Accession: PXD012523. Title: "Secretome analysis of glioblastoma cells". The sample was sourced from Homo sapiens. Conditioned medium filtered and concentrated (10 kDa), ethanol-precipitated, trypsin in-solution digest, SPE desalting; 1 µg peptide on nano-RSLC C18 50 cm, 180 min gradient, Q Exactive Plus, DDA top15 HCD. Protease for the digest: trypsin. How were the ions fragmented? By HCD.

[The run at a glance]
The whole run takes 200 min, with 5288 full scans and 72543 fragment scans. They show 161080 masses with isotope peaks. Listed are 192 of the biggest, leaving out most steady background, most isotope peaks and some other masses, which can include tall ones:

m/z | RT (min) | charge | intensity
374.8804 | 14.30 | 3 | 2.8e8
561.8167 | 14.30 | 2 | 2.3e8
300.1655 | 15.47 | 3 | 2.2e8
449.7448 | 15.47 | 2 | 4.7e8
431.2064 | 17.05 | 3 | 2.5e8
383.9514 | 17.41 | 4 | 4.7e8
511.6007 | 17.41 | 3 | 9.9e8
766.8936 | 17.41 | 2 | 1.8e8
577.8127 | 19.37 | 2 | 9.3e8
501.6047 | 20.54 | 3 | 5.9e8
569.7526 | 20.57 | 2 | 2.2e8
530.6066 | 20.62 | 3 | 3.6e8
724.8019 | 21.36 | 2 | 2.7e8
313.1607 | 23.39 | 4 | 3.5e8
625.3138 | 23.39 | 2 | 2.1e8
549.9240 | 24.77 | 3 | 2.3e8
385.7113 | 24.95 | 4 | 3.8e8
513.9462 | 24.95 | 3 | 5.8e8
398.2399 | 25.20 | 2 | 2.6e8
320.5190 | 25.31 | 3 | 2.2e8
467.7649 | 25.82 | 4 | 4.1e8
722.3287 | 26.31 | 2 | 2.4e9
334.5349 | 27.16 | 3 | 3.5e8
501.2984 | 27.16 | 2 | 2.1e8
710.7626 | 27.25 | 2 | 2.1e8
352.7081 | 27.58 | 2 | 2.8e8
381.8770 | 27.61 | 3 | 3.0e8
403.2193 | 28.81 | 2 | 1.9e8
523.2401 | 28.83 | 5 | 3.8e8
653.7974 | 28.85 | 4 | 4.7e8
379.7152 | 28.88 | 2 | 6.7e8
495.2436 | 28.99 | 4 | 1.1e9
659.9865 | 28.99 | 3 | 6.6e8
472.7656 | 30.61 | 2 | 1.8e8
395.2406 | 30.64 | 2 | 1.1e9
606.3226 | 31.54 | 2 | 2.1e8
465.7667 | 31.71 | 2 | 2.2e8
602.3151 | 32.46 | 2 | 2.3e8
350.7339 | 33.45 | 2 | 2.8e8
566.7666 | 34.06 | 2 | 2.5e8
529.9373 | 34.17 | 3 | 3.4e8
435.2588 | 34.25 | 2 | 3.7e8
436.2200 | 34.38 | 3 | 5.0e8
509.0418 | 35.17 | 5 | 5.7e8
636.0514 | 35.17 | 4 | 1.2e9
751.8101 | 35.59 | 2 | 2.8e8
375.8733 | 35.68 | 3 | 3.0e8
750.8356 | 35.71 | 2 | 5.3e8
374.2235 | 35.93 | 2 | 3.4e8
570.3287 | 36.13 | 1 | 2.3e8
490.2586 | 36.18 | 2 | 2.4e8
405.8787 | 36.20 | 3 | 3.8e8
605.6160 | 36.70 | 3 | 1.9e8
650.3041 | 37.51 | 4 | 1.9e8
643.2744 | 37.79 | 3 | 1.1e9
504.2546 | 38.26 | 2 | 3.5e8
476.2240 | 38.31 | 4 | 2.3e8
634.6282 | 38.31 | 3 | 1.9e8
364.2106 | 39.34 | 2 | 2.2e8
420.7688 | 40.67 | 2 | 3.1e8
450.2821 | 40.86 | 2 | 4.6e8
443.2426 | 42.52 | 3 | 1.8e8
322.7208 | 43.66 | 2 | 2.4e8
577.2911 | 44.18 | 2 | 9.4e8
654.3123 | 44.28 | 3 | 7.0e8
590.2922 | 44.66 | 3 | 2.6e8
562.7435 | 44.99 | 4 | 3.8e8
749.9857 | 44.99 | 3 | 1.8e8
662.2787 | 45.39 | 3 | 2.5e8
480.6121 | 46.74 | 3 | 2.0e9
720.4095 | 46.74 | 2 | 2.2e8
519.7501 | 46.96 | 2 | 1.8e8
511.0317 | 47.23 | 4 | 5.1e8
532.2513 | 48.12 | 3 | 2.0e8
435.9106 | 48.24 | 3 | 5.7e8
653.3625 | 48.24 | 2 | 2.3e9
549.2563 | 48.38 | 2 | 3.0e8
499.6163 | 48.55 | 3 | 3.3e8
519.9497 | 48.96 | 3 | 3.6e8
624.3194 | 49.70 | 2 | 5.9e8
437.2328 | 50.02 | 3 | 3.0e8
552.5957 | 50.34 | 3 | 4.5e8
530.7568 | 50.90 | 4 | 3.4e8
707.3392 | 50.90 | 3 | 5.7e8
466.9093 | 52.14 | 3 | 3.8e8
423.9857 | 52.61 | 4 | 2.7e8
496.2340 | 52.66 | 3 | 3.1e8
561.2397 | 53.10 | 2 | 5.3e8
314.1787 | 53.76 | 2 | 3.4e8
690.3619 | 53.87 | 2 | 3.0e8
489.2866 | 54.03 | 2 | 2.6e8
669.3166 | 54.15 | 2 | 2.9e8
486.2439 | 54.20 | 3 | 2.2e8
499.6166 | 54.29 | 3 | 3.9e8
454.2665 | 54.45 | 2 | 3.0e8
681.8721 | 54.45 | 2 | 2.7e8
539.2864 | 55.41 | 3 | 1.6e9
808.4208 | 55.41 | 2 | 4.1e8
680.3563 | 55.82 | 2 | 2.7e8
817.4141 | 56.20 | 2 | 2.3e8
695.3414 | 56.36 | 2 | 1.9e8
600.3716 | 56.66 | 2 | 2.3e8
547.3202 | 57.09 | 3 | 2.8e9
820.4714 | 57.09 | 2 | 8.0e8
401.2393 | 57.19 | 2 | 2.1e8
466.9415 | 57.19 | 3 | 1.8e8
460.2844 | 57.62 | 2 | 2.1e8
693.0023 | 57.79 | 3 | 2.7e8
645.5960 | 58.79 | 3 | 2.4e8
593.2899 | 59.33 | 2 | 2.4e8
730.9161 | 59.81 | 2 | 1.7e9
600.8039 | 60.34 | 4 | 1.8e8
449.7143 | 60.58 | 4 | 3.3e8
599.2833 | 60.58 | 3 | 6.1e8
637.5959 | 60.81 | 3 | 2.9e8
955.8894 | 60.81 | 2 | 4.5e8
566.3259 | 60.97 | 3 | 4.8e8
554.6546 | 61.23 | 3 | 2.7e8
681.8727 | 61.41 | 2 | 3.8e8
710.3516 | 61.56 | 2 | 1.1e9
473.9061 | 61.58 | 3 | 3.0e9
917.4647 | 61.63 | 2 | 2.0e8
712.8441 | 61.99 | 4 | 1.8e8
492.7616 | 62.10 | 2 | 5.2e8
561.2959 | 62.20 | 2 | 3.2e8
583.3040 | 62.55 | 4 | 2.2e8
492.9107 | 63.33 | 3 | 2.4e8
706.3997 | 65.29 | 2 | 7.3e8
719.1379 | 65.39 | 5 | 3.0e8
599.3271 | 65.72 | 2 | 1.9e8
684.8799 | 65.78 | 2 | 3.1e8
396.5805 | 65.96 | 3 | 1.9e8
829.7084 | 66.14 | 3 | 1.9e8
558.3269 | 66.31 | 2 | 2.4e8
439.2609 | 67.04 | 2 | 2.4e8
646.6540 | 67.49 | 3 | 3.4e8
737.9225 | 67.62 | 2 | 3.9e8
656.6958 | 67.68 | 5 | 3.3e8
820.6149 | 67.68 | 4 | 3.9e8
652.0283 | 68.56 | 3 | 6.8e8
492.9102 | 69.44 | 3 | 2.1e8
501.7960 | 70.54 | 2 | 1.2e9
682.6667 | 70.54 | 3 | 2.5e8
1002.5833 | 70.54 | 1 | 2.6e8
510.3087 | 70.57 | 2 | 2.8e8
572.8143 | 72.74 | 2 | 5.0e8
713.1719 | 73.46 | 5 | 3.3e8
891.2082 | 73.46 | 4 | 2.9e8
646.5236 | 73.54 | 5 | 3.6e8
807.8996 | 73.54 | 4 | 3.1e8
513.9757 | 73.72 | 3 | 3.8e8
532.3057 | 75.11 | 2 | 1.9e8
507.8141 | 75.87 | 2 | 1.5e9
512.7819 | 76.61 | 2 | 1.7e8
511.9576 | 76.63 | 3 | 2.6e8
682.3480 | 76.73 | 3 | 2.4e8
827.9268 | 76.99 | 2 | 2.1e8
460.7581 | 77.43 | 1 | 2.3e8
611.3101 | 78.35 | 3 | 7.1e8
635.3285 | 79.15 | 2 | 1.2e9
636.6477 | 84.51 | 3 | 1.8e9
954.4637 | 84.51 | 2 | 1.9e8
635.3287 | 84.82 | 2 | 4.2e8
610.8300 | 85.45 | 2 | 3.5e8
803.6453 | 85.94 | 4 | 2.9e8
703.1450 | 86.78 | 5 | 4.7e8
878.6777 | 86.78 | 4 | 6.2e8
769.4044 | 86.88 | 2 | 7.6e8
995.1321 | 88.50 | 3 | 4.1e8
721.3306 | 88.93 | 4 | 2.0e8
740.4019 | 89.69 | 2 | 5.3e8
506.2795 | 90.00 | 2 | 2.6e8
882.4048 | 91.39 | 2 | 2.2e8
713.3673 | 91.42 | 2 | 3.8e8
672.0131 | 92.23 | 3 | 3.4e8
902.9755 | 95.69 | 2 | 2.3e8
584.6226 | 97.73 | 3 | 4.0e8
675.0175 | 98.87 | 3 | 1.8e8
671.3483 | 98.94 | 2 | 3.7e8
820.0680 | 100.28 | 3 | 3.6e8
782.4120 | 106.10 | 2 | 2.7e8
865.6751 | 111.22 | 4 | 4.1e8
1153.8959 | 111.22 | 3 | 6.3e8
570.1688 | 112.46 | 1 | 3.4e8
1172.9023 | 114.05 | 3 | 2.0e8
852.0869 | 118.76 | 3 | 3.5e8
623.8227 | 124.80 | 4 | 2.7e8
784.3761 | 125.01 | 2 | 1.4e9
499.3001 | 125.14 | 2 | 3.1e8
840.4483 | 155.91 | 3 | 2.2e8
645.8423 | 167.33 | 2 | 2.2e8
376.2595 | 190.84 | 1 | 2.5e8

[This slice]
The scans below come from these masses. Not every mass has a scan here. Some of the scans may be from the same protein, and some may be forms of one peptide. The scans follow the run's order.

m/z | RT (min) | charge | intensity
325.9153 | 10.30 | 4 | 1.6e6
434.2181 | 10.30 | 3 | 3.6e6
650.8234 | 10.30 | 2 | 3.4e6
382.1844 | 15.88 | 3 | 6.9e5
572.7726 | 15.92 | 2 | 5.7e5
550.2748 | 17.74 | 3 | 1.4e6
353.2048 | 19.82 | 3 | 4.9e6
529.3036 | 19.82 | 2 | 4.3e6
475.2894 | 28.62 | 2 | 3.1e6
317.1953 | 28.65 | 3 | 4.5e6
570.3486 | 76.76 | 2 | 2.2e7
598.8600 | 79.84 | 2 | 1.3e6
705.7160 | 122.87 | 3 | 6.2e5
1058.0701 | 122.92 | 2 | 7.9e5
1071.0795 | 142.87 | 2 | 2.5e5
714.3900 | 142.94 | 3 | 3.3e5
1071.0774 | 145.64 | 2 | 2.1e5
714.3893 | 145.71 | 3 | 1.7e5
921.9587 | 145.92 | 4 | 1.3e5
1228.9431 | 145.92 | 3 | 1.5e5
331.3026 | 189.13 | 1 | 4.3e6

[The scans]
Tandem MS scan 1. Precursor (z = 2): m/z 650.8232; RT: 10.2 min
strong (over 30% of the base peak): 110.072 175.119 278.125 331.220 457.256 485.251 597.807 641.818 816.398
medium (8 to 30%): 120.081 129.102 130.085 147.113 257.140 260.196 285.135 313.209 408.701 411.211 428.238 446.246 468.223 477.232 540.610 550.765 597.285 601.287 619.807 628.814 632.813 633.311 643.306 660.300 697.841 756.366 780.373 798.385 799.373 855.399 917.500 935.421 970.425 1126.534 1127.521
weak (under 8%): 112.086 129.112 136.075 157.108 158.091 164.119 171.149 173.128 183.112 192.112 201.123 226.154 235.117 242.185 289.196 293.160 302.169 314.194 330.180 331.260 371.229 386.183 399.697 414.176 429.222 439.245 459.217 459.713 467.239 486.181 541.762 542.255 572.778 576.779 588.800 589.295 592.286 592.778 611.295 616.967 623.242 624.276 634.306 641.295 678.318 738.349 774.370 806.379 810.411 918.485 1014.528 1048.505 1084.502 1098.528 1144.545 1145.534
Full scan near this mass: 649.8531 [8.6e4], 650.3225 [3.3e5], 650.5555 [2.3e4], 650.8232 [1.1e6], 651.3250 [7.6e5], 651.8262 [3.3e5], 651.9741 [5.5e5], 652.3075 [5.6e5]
Interpreted peaks: 175.119 y1; 331.220 y2; 446.246 y3; 816.398 y7; 408.701 y7 2+; 477.232 y8 2+; 550.765 y9 2+; 601.287 y10 2+; 201.123 b2; 485.251 b4; 855.399 b8; 970.425 b9; 1126.534 b10; 157.108 y1-H2O; 158.091 y1-NH3; 313.209 y2-H2O; 314.194 y2-NH3; 428.238 y3-H2O; 429.222 y3-NH3; 798.385 y7-H2O; 799.373 y7-NH3; 399.697 y7-H2O 2+; 468.223 y8-H2O 2+; 541.762 y9-H2O 2+; 542.255 y9-NH3 2+; 592.286 y10-H2O 2+; 592.778 y10-NH3 2+; 183.112 b2-H2O; 330.180 b3-H2O; 467.239 b4-H2O; 173.128 a2; 457.256 a4; 1098.528 a10; 641.818 prec-H2O 2+; 235.117 int HP; 257.140 int FH-CO; 285.135 int FH; 386.183 int TFH; 486.181 int PTGDD; 110.072 Imm-H; 112.086 Imm-R-NH3; 120.081 Imm-F
Proposed peptide: VTFHPTGDDRR
Confidence: 0.99

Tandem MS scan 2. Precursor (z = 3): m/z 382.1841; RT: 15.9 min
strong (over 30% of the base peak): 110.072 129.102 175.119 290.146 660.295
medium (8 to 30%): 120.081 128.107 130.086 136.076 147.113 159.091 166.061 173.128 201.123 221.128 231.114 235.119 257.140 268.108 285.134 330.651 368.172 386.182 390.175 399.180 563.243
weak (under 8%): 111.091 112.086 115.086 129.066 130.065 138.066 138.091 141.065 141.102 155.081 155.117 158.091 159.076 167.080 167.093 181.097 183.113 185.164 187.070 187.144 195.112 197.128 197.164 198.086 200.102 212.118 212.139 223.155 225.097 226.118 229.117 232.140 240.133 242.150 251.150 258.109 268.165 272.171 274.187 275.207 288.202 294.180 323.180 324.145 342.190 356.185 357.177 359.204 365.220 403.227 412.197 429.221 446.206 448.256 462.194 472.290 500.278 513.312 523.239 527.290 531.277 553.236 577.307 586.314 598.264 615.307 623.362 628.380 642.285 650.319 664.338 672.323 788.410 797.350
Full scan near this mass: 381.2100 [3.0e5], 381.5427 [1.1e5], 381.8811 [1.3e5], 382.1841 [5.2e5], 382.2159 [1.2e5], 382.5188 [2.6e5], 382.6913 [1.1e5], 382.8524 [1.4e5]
Against scan 1, the neutral mass is about 156.10 Da lighter. Recurring here: scan 1's b2 and y1. Shifted by that mass, divided by the ion's charge: that scan's y3 to 290.146 (y2 here), y7 to 660.295 (y6 here), y7 2+ to 330.651 (y6 2+ here), y8 2+ to 399.180 (y7 2+ here), y10 2+ to 523.239 (y9 2+ here).
Interpreted peaks: 175.119 y1; 290.146 y2; 462.194 y4; 563.243 y5; 660.295 y6; 330.651 y6 2+; 797.350 y7; 399.180 y7 2+; 523.239 y9 2+; 201.123 b2; 158.091 y1-NH3; 642.285 y6-H2O; 390.175 y7-H2O 2+; 183.113 b2-H2O; 173.128 a2; 141.065 int TG-H2O; 159.076 int TG; 235.119 int HP; 257.140 int FH-CO; 285.134 int FH; 368.172 int TFH-H2O; 386.182 int TFH; 110.072 Imm-H; 112.086 Imm-R-NH3; 120.081 Imm-F
Proposed peptide: VTFHPTGDDR
Confidence: 0.99

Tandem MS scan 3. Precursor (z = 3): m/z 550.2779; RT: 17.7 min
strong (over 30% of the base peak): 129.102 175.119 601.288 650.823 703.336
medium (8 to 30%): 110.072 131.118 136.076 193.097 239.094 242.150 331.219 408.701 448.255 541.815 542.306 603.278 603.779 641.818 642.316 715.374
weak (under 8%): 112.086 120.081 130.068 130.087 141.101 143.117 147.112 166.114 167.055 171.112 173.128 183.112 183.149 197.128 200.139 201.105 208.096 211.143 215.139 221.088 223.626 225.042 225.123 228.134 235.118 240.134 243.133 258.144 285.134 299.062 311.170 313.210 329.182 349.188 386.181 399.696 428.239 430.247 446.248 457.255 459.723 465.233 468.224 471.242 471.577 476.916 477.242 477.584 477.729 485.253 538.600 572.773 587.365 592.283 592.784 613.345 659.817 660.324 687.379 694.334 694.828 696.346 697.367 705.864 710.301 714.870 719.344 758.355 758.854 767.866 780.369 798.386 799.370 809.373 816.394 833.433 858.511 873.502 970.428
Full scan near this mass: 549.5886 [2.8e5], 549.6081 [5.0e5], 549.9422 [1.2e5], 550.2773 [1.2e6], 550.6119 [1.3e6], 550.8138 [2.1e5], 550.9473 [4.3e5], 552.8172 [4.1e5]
Compared with scan 1, this peptide measures about 348.18 Da heavier. The peaks in common include that scan's y1, y2, y3, y7, y7 2+ and y10 2+. Shifted by that mass: scan 1's b4 to 833.433 (b7 here).
Interpreted peaks: 175.119 y1; 331.219 y2; 166.114 y2 2+; 446.248 y3; 223.626 y3 2+; 719.344 y6; 816.394 y7; 408.701 y7 2+; 601.288 y10 2+; 650.823 y11 2+; 714.870 y12 2+; 476.916 y12 3+; 349.188 b3; 448.255 b4; 833.433 b7; 313.210 y2-H2O; 428.239 y3-H2O; 798.386 y7-H2O; 799.370 y7-NH3; 399.696 y7-H2O 2+; 468.224 y8-H2O 2+; 592.283 y10-H2O 2+; 641.818 y11-H2O 2+; 642.316 y11-NH3 2+; 705.864 y12-H2O 2+; 430.247 b4-H2O; 193.097 a2; 235.118 int HP; 285.134 int FH; 386.181 int TFH; 485.253 int VTFH; 110.072 Imm-H; 112.086 Imm-R-NH3; 120.081 Imm-F; 136.076 Imm-Y; 592.784 y10-H2O 2+ isotope; 715.374 y12 2+ isotope
Proposed peptide: GYKVTFHPTGDDRR
Confidence: 0.99

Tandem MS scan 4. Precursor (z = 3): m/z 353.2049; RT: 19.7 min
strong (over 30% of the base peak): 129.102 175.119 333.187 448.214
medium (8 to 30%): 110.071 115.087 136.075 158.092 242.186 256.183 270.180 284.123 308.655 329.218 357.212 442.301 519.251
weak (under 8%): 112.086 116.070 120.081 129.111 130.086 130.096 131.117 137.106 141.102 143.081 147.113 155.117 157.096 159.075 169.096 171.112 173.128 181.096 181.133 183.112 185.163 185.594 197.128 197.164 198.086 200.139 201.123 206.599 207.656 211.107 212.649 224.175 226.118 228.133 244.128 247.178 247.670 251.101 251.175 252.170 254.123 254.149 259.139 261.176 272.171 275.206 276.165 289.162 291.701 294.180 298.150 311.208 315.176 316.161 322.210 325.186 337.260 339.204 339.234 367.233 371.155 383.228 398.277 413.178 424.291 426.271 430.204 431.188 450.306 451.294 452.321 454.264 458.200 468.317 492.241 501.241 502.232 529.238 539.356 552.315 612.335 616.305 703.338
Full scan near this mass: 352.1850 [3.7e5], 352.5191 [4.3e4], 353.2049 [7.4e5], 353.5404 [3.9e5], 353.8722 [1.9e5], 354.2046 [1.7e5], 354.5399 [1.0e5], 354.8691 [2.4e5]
Interpreted peaks: 175.119 y1; 276.165 y2; 333.187 y3; 448.214 y4; 519.251 y5; 616.305 y6; 308.655 y6 2+; 703.338 y7; 242.186 b2; 442.301 b4; 539.356 b5; 270.180 b5 2+; 158.092 y1-NH3; 259.139 y2-NH3; 315.176 y3-H2O; 316.161 y3-NH3; 430.204 y4-H2O; 431.188 y4-NH3; 501.241 y5-H2O; 224.175 b2-H2O; 337.260 b3-H2O; 424.291 b4-H2O; 212.649 b4-H2O 2+; 261.176 b5-H2O 2+; 141.102 int PA-CO; 159.075 int GT; 169.096 int PA; 173.128 int LS-CO; 183.112 int LS-H2O; 201.123 int LS; 284.123 int PAD; 311.208 int KLS-H2O; 329.218 int KLS; 371.155 int SPAD; 426.271 int KLSP; 112.086 Imm-R-NH3
Proposed peptide: LKLSPADGTR
Confidence: 0.98

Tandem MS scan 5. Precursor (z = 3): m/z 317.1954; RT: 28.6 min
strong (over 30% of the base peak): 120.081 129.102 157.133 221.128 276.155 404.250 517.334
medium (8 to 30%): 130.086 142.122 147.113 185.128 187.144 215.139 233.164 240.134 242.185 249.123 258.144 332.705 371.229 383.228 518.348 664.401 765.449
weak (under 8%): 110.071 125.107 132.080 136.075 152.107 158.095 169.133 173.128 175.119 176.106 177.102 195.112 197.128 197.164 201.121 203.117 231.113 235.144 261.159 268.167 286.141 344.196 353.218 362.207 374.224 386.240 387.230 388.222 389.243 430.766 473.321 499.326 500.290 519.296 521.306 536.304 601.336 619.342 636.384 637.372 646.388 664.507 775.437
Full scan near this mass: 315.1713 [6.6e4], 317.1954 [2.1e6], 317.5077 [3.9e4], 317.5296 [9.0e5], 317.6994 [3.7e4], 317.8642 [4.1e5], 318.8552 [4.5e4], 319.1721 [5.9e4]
Interpreted peaks: 147.113 y1; 276.155 y2; 404.250 y3; 517.334 y4; 664.401 y5; 332.705 y5 2+; 765.449 y6; 383.228 y6 2+; 185.128 b2; 129.102 y1-H2O; 130.086 y1-NH3; 258.144 y2-H2O; 386.240 y3-H2O; 499.326 y4-H2O; 646.388 y5-H2O; 374.224 y6-H2O 2+; 430.766 y7-H2O 2+; 268.167 b3-H2O; 157.133 a2; 187.144 int LT-CO; 197.128 int LT-H2O; 215.139 int LT; 221.128 int TF-CO; 231.113 int TF-H2O; 233.164 int FI-CO; 242.185 int IK; 249.123 int TF; 261.159 int FI; 344.196 int LTF-H2O; 353.218 int IKE-H2O; 362.207 int LTF; 371.229 int IKE; 120.081 Imm-F
Proposed peptide: ALTFIKEK
Confidence: 0.99

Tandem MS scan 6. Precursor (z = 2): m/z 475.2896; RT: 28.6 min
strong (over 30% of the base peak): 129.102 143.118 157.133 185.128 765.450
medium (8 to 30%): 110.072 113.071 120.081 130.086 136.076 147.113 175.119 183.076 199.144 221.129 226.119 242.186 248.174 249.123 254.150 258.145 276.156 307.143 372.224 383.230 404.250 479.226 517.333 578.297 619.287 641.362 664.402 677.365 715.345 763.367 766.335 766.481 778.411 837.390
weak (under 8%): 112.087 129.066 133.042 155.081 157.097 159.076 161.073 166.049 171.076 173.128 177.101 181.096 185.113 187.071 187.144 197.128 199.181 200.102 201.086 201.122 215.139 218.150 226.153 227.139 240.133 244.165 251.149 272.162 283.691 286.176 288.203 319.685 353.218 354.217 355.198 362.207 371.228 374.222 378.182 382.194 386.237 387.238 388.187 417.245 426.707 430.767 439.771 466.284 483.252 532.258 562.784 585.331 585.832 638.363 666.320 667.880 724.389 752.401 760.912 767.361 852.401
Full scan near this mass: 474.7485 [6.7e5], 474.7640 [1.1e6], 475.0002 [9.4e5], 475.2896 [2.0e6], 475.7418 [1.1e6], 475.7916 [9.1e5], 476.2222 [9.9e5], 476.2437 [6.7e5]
The same neutral mass as scan 5, at another charge and at about the same time. Shared peaks include that scan's b2, y1, y2, y3, y4, y5, y6 and y6 2+.
Interpreted peaks: 147.113 y1; 276.156 y2; 404.250 y3; 517.333 y4; 664.402 y5; 765.450 y6; 383.230 y6 2+; 439.771 y7 2+; 185.128 b2; 286.176 b3; 129.102 y1-H2O; 130.086 y1-NH3; 258.145 y2-H2O; 386.237 y3-H2O; 374.222 y6-H2O 2+; 430.767 y7-H2O 2+; 157.133 a2; 466.284 prec-H2O 2+; 353.218 int IKE-H2O; 362.207 int LTF; 371.228 int IKE; 120.081 Imm-F
Proposed peptide: ALTFIKEK
Confidence: 0.99

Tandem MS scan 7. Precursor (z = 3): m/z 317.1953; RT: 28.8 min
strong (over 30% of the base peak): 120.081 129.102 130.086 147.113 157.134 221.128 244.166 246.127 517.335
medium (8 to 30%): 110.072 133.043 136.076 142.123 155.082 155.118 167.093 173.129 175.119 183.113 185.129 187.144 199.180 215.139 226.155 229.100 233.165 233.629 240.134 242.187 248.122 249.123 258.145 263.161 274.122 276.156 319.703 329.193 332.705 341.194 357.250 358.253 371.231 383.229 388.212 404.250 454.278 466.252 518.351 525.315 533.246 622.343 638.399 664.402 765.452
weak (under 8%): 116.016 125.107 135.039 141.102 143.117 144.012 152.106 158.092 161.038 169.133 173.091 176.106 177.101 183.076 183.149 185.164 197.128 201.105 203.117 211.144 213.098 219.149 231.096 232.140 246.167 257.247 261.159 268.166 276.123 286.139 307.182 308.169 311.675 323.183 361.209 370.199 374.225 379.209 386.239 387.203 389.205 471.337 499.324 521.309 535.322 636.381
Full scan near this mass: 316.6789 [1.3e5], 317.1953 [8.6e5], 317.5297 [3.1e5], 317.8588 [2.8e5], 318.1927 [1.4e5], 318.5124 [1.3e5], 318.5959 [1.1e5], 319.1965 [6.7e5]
Same precursor as scan 5 and at about the same time. The peaks in common include that scan's y1, y2, y3, y4, y5, y5 2+, y6 and y6 2+.
Interpreted peaks: 147.113 y1; 276.156 y2; 404.250 y3; 517.335 y4; 664.402 y5; 332.705 y5 2+; 765.452 y6; 383.229 y6 2+; 185.129 b2; 129.102 y1-H2O; 130.086 y1-NH3; 258.145 y2-H2O; 386.239 y3-H2O; 499.324 y4-H2O; 374.225 y6-H2O 2+; 268.166 b3-H2O; 157.134 a2; 371.231 int IKE; 120.081 Imm-F
Proposed peptide: ALTFIKEK
Confidence: 0.99

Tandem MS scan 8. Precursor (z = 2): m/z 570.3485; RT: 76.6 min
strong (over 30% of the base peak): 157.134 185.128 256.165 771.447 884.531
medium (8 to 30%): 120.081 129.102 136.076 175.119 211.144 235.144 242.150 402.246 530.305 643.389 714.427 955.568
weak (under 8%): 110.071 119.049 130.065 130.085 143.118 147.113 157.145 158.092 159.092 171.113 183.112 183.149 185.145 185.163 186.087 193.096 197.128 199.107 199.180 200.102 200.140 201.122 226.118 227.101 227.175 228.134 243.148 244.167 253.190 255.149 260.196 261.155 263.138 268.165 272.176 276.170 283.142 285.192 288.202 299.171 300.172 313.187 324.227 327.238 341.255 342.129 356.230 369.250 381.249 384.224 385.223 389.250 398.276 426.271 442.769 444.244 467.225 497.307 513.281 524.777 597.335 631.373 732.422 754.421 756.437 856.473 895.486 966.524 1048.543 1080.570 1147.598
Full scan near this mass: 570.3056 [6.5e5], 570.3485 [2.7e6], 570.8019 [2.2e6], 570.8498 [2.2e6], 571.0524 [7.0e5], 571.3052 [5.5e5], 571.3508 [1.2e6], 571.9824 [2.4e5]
Interpreted peaks: 175.119 y1; 288.202 y2; 402.246 y3; 530.305 y4; 643.389 y5; 714.427 y6; 771.447 y7; 884.531 y8; 442.769 y8 2+; 955.568 y9; 185.128 b2; 256.165 b3; 369.250 b4; 426.271 b5; 497.307 b6; 158.092 y1-NH3; 385.223 y3-NH3; 513.281 y4-NH3; 754.421 y7-NH3; 157.134 a2; 341.255 a4; 398.276 a5; 143.118 int LG-CO; 171.113 int LG; 200.140 int NI-CO; 228.134 int NI; 242.150 int LQ; 313.187 int ALQ
Proposed peptide: ALALGALQNIR
Confidence: 0.99

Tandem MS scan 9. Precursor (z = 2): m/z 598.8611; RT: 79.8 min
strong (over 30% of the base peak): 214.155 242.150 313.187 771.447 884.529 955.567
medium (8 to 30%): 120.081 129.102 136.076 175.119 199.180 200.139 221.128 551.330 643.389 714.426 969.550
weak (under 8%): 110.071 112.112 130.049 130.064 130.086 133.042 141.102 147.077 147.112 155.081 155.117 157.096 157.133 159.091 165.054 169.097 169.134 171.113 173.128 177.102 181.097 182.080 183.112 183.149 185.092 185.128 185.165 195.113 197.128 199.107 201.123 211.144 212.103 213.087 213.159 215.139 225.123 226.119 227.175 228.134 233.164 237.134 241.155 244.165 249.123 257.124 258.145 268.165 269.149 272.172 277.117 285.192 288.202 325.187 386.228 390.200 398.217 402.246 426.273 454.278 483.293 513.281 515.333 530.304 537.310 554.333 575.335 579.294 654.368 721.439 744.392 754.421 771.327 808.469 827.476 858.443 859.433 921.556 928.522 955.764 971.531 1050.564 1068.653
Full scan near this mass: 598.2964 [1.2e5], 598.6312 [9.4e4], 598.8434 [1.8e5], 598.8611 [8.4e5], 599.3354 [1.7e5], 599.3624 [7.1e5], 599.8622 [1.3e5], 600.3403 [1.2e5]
Against scan 8, this peptide measures about 57.03 Da heavier. Recurring here: scan 8's y2, y3, y4, y5, y6, y7, y8 and y9. Shifted by that mass: that scan's b2 to 242.150, b3 to 313.187, b4 to 426.273, b5 to 483.293, b6 to 554.333.
Interpreted peaks: 175.119 y1; 288.202 y2; 402.246 y3; 530.304 y4; 643.389 y5; 714.426 y6; 771.447 y7; 386.228 y7 2+; 884.529 y8; 955.567 y9; 1068.653 y10; 242.150 b2; 313.187 b3; 426.273 b4; 483.293 b5; 554.333 b6; 513.281 y4-NH3; 754.421 y7-NH3; 214.155 a2; 285.192 a3; 157.133 int LA-CO; 171.113 int LG; 185.128 int LA; 200.139 int NI-CO; 228.134 int NI
Proposed peptide: [Carbamidomethyl]-ALALGALQNIR
Confidence: 0.85

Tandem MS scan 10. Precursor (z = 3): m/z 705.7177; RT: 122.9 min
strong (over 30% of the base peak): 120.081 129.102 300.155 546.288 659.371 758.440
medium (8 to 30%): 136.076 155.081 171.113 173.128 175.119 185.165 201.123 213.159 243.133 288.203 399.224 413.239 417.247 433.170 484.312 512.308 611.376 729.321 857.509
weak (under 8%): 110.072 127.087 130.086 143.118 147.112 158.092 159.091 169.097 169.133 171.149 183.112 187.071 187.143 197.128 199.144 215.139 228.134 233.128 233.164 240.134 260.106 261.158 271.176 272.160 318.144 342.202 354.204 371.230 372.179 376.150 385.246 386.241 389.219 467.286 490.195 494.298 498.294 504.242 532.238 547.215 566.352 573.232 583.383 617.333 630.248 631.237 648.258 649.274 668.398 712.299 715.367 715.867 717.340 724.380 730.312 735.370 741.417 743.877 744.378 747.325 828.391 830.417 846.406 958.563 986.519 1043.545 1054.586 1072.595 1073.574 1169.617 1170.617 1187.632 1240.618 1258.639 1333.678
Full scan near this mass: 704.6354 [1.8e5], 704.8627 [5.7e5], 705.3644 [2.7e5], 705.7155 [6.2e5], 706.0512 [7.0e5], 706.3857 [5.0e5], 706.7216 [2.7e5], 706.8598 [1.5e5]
Interpreted peaks: 175.119 y1; 288.203 y2; 417.247 y3; 546.288 y4; 659.371 y5; 758.440 y6; 857.509 y7; 958.563 y8; 1072.595 y9; 1187.632 y10; 724.380 y12 2+; 171.113 b2; 300.155 b3; 413.239 b4; 512.308 b5; 611.376 b6; 668.398 b7; 1043.545 b10; 1258.639 b12; 158.092 y1-NH3; 271.176 y2-NH3; 741.417 y6-NH3; 1054.586 y9-H2O; 1169.617 y10-H2O; 715.367 y12-H2O 2+; 715.867 y12-NH3 2+; 743.877 y13-H2O 2+; 744.378 y13-NH3 2+; 494.298 b5-H2O; 1240.618 b12-H2O; 143.118 a2; 272.160 a3; 385.246 a4; 484.312 a5; 583.383 a6; 127.087 int GP-CO; 155.081 int GP; 171.149 int VV-CO; 173.128 int TV-CO; 183.112 int TV-H2O; 185.165 int LV-CO; 187.071 int GE; 199.144 int VV; 201.123 int TV; 213.159 int LV; 215.139 int EL-CO; 243.133 int EL; 318.144 int GPY; 342.202 int ELV; 372.179 int LEE; 376.150 int PYD; 399.224 int GELV; 433.170 int GPYD; 490.195 int PYDN; 136.076 Imm-Y; 1170.617 y10-H2O isotope
Proposed peptide: LGELVVGPYDNTVVLEELR
Confidence: 0.99

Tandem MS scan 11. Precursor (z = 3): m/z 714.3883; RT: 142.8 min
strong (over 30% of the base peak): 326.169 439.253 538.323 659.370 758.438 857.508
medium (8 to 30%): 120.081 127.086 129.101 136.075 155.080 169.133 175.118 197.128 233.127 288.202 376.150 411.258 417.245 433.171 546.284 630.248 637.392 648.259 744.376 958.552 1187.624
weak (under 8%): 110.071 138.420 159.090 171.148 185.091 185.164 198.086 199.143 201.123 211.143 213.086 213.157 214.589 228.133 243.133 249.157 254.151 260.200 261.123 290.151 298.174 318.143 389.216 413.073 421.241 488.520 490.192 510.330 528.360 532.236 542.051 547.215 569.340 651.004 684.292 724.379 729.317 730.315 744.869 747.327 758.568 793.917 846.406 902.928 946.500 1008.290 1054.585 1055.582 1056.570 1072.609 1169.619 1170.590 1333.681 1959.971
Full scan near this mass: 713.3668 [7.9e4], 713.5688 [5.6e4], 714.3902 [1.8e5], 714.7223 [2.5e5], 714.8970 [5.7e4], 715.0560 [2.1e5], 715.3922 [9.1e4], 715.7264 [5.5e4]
Compared with scan 10, the neutral mass is about 26.01 Da heavier. Recurring here: that scan's y4, y5, y6, y7, y8, y9, y10 and y12 2+. Shifted by that mass: scan 10's b2 to 197.128, b3 to 326.169, b4 to 439.253, b5 to 538.323, b6 to 637.392.
Interpreted peaks: 175.118 y1; 288.202 y2; 417.245 y3; 546.284 y4; 659.370 y5; 758.438 y6; 857.508 y7; 958.552 y8; 1072.609 y9; 1187.624 y10; 724.379 y12 2+; 197.128 b2; 326.169 b3; 439.253 b4; 538.323 b5; 637.392 b6; 1054.585 y9-H2O; 1055.582 y9-NH3; 1169.619 y10-H2O; 1170.590 y10-NH3; 744.376 y13-NH3 2+; 421.241 b4-H2O; 169.133 a2; 298.174 a3; 411.258 a4; 510.330 a5; 127.086 int GP-CO; 155.080 int GP; 171.148 int VV-CO; 185.164 int LV-CO; 199.143 int VV; 201.123 int TV; 213.157 int LV; 233.127 int PY-CO; 243.133 int EL; 254.151 int VGP; 261.123 int PY; 318.143 int GPY; 376.150 int PYD; 433.171 int GPYD; 490.192 int PYDN; 136.075 Imm-Y
Proposed peptide: [Delta:H(2)C(2)]-LGELVVGPYDNTVVLEELR
Confidence: 0.90

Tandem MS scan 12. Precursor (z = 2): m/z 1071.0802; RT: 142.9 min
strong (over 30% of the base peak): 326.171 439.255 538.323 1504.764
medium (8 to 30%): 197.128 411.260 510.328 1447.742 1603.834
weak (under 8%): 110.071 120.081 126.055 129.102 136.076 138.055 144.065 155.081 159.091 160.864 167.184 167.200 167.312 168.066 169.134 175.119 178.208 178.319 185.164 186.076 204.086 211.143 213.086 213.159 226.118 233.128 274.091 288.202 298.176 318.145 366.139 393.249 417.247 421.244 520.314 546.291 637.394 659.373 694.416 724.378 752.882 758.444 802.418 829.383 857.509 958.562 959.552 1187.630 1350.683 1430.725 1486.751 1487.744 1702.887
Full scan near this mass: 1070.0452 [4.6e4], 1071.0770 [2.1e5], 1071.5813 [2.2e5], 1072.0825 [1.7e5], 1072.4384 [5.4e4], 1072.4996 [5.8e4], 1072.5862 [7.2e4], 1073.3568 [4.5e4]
Same neutral mass as scan 11, at another charge and at about the same time. Recurring here: that scan's y3, y4, y5, y6, y7, y8, y10 and y12 2+.
Interpreted peaks: 175.119 y1; 288.202 y2; 417.247 y3; 546.291 y4; 659.373 y5; 758.444 y6; 857.509 y7; 958.562 y8; 1187.630 y10; 1350.683 y11; 1447.742 y12; 724.378 y12 2+; 1504.764 y13; 752.882 y13 2+; 1603.834 y14; 802.418 y14 2+; 1702.887 y15; 197.128 b2; 326.171 b3; 439.255 b4; 538.323 b5; 637.394 b6; 694.416 b7; 1430.725 y12-NH3; 1486.751 y13-H2O; 1487.744 y13-NH3; 421.244 b4-H2O; 520.314 b5-H2O; 169.134 a2; 298.176 a3; 411.260 a4; 510.328 a5; 155.081 int GP; 185.164 int LV-CO; 213.159 int LV; 318.145 int GPY; 136.076 Imm-Y
Proposed peptide: [Delta:H(2)C(2)]-LGELVVGPYDNTVVLEELR
Confidence: 0.85

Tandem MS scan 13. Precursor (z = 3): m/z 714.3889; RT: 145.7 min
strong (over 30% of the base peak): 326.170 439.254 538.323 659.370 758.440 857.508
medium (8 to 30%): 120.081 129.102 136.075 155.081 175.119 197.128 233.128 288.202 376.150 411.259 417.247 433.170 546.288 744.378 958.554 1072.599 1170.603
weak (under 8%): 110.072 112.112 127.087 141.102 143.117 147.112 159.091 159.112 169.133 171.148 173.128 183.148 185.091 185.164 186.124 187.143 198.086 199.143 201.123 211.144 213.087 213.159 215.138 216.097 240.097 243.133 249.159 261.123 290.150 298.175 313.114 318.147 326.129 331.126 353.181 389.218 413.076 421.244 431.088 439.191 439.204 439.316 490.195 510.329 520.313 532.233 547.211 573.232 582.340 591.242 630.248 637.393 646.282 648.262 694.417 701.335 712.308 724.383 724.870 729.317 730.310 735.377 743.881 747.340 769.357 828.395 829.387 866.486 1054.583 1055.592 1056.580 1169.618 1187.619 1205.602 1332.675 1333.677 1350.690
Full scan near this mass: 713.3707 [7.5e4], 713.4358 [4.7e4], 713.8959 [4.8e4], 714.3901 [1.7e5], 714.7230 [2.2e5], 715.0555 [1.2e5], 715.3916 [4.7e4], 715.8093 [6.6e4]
The same neutral mass as scan 12, at another charge, but 3 min later. Recurring here: scan 12's y3, y4, y5, y6, y7, y8, y10 and y11.
Interpreted peaks: 175.119 y1; 288.202 y2; 417.247 y3; 546.288 y4; 659.370 y5; 758.440 y6; 857.508 y7; 958.554 y8; 1072.599 y9; 1187.619 y10; 1350.690 y11; 197.128 b2; 326.170 b3; 439.254 b4; 538.323 b5; 637.393 b6; 694.417 b7; 1054.583 y9-H2O; 1169.618 y10-H2O; 1170.603 y10-NH3; 1332.675 y11-H2O; 743.881 y13-H2O 2+; 744.378 y13-NH3 2+; 421.244 b4-H2O; 520.313 b5-H2O; 112.112 a1; 169.133 a2; 298.175 a3; 411.259 a4; 510.329 a5; 127.087 int GP-CO; 155.081 int GP; 171.148 int VV-CO; 173.128 int TV-CO; 185.164 int LV-CO; 198.086 int NT-H2O; 199.143 int VV; 201.123 int TV; 213.159 int LV; 215.138 int EL-CO; 216.097 int NT; 233.128 int PY-CO; 243.133 int EL; 261.123 int PY; 313.114 int DNT-H2O; 318.147 int GPY; 331.126 int DNT; 376.150 int PYD; 433.170 int GPYD; 490.195 int PYDN; 591.242 int PYDNT; 136.075 Imm-Y; 1055.592 y9-H2O isotope
Proposed peptide: [Delta:H(2)C(2)]-LGELVVGPYDNTVVLEELR
Confidence: 0.90

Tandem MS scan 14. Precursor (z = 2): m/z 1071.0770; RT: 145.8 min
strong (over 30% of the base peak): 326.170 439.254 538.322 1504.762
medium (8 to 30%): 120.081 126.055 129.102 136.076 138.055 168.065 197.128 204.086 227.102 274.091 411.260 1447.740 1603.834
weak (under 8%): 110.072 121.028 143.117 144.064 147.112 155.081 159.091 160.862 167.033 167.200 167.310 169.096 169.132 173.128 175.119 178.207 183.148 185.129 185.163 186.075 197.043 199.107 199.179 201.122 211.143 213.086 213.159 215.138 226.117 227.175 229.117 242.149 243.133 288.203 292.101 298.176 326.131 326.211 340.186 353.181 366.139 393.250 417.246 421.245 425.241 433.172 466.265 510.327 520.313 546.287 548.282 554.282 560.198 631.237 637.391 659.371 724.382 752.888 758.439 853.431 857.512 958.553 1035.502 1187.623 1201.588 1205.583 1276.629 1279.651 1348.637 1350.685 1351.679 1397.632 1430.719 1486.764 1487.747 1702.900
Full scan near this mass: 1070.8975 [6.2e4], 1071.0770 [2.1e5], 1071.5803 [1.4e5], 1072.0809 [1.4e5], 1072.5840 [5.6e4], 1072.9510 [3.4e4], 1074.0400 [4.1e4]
Same neutral mass as scan 11, at another charge, but 3 min later. Shared peaks include scan 11's y2, y3, y4, y5, y6, y7, y8 and y10.
Interpreted peaks: 175.119 y1; 288.203 y2; 417.246 y3; 546.287 y4; 659.371 y5; 758.439 y6; 857.512 y7; 958.553 y8; 1187.623 y10; 1350.685 y11; 1447.740 y12; 1504.762 y13; 752.888 y13 2+; 1603.834 y14; 1702.900 y15; 197.128 b2; 326.170 b3; 439.254 b4; 538.322 b5; 637.391 b6; 1430.719 y12-NH3; 1486.764 y13-H2O; 1487.747 y13-NH3; 421.245 b4-H2O; 520.313 b5-H2O; 169.132 a2; 298.176 a3; 411.260 a4; 510.327 a5; 155.081 int GP; 173.128 int TV-CO; 185.163 int LV-CO; 201.122 int TV; 213.159 int LV; 215.138 int EL-CO; 243.133 int EL; 433.172 int GPYD; 136.076 Imm-Y
Proposed peptide: [Delta:H(2)C(2)]-LGELVVGPYDNTVVLEELR
Confidence: 0.90

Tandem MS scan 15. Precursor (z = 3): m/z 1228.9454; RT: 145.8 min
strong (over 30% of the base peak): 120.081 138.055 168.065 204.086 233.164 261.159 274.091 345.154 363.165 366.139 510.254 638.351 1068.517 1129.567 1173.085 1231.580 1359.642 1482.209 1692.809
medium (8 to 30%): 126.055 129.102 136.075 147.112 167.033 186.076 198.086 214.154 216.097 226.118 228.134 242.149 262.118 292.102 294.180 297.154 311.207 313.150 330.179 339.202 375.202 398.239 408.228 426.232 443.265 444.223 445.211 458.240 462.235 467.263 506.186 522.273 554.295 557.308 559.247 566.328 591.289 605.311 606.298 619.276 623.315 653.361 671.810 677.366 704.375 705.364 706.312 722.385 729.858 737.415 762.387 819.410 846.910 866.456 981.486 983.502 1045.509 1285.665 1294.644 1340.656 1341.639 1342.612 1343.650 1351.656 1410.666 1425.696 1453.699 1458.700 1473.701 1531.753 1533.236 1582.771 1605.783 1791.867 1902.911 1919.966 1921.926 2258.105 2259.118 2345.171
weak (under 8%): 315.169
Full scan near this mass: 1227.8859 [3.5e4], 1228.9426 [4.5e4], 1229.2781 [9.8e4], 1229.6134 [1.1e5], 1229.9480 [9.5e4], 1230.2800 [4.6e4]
Interpreted peaks: 147.112 y1; 294.180 y2; 510.254 y4; 638.351 y5; 737.415 y6; 866.456 y7; 981.486 y8; 1068.517 y9; 1231.580 y10; 1359.642 y11; 1458.700 y12; 729.858 y12 2+; 1605.783 y13; 1692.809 y14; 846.910 y14 2+; 1791.867 y15; 1919.966 y16; 1045.509 y18 2+; 2258.105 y20; 1129.567 y20 2+; 2345.171 y21; 1173.085 y21 2+; 1351.656 y24 2+; 1453.699 y26 2+; 1482.209 y27 2+; 1531.753 y28 2+; 261.159 b2; 408.228 b3; 522.273 b4; 623.315 b5; 722.385 b6; 983.502 b9; 1340.656 b12; 129.102 y1-H2O; 1341.639 y11-H2O; 1342.612 y11-NH3; 671.810 y11-NH3 2+; 1902.911 y16-NH3; 1473.701 y27-NH3 2+; 605.311 b5-H2O; 606.298 b5-NH3; 704.375 b6-H2O; 705.364 b6-NH3; 762.387 b7-NH3; 819.410 b8-NH3; 1410.666 b13-NH3; 233.164 a2; 198.086 int NT-H2O; 214.154 int IQ-CO; 216.097 int NT; 226.118 int PAG; 228.134 int QV; 242.149 int IQ; 262.118 int FN; 313.150 int SPAG; 339.202 int PAGI; 345.154 int FNT-H2O; 363.165 int FNT; 375.202 int IFN; 398.239 int GIQV; 462.235 int FNTV; 467.263 int PAGIQ; 566.328 int PAGIQV; 120.081 Imm-F; 136.075 Imm-Y; 2259.118 y20 isotope
Proposed peptide: FIFNTVGGFDEISPAGIQVSFVQYSDEVKSEFK
Confidence: 0.99

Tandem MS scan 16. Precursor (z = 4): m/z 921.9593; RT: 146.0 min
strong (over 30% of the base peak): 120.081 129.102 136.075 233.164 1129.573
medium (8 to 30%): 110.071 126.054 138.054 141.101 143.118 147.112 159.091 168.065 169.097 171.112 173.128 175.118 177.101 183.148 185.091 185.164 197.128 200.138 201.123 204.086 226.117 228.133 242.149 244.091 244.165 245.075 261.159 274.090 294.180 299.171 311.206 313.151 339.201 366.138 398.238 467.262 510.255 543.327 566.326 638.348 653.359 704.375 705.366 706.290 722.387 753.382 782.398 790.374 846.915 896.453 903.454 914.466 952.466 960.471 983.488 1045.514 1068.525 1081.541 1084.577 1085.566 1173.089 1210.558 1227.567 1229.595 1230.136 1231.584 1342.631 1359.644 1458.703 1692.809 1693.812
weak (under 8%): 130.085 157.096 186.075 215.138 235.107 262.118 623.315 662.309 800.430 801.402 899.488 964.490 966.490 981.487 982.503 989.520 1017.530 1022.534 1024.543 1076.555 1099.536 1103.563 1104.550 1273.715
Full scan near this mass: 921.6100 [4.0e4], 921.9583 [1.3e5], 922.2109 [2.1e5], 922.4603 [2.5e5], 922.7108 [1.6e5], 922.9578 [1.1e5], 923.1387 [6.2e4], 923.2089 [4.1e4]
Same neutral mass as scan 15, at another charge and at about the same time. Recurring here: that scan's y10, y11, y12, y14, y14 2+, y18 2+, y20 2+ and y21 2+.
Interpreted peaks: 147.112 y1; 294.180 y2; 510.255 y4; 638.348 y5; 981.487 y8; 1068.525 y9; 1231.584 y10; 1359.644 y11; 1458.703 y12; 1692.809 y14; 846.915 y14 2+; 896.453 y15 2+; 960.471 y16 2+; 1045.514 y18 2+; 1129.573 y20 2+; 753.382 y20 3+; 1173.089 y21 2+; 782.398 y21 3+; 261.159 b2; 623.315 b5; 722.387 b6; 983.488 b9; 1227.567 b11; 129.102 y1-H2O; 130.085 y1-NH3; 1342.631 y11-NH3; 704.375 b6-H2O; 705.366 b6-NH3; 1210.558 b11-NH3; 233.164 a2; 141.101 int PA-CO; 143.118 int GI-CO; 157.096 int VG; 169.097 int PA; 171.112 int GI; 173.128 int TV-CO; 185.091 int SP; 200.138 int QV-CO; 201.123 int TV; 226.117 int PAG; 228.133 int QV; 235.107 int SF; 242.149 int IQ; 245.075 int DE; 262.118 int FN; 299.171 int GIQ; 313.151 int SPAG; 339.201 int PAGI; 398.238 int GIQV; 467.262 int PAGIQ; 566.326 int PAGIQV; 120.081 Imm-F; 136.075 Imm-Y; 1693.812 y14 isotope
Proposed peptide: FIFNTVGGFDEISPAGIQVSFVQYSDEVKSEFK
Confidence: 0.99

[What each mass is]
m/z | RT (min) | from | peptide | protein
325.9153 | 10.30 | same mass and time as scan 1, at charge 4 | VTFHPTGDDRR | COL12A1
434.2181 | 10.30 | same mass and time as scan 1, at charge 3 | VTFHPTGDDRR | COL12A1
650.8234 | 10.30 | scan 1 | VTFHPTGDDRR | COL12A1
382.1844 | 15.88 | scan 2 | VTFHPTGDDR | COL12A1
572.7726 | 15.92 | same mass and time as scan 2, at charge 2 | VTFHPTGDDR | COL12A1
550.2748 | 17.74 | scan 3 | GYKVTFHPTGDDRR | COL12A1
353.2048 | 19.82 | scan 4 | LKLSPADGTR | COL12A1
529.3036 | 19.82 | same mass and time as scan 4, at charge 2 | LKLSPADGTR | COL12A1
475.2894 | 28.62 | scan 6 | ALTFIKEK | COL12A1
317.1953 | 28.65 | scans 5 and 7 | ALTFIKEK | COL12A1
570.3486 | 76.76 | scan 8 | ALALGALQNIR | COL12A1
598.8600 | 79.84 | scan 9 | [Carbamidomethyl]-ALALGALQNIR | COL12A1
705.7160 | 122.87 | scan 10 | LGELVVGPYDNTVVLEELR | COL12A1
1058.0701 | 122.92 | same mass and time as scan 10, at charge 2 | LGELVVGPYDNTVVLEELR | COL12A1
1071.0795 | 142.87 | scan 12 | [Delta:H(2)C(2)]-LGELVVGPYDNTVVLEELR | COL12A1
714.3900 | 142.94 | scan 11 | [Delta:H(2)C(2)]-LGELVVGPYDNTVVLEELR | COL12A1
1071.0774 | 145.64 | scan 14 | [Delta:H(2)C(2)]-LGELVVGPYDNTVVLEELR | COL12A1
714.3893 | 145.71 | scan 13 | [Delta:H(2)C(2)]-LGELVVGPYDNTVVLEELR | COL12A1
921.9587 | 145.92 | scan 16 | FIFNTVGGFDEISPAGIQVSFVQYSDEVKSEFK | COL12A1
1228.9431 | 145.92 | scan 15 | FIFNTVGGFDEISPAGIQVSFVQYSDEVKSEFK | COL12A1
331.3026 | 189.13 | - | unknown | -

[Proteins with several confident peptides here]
- Scans 1, 2, 3, 4, 5, 6, 7, 8, 9, 10, 11, 12, 13, 14, 15 and 16: 8 peptides of Collagen alpha-1(XII) chain (COL12A1, Q99715). These scans cover residues 1116-1148, 2235-2244, 2345-2377, 2385-2395 and 2406-2413 of its 3063 residues.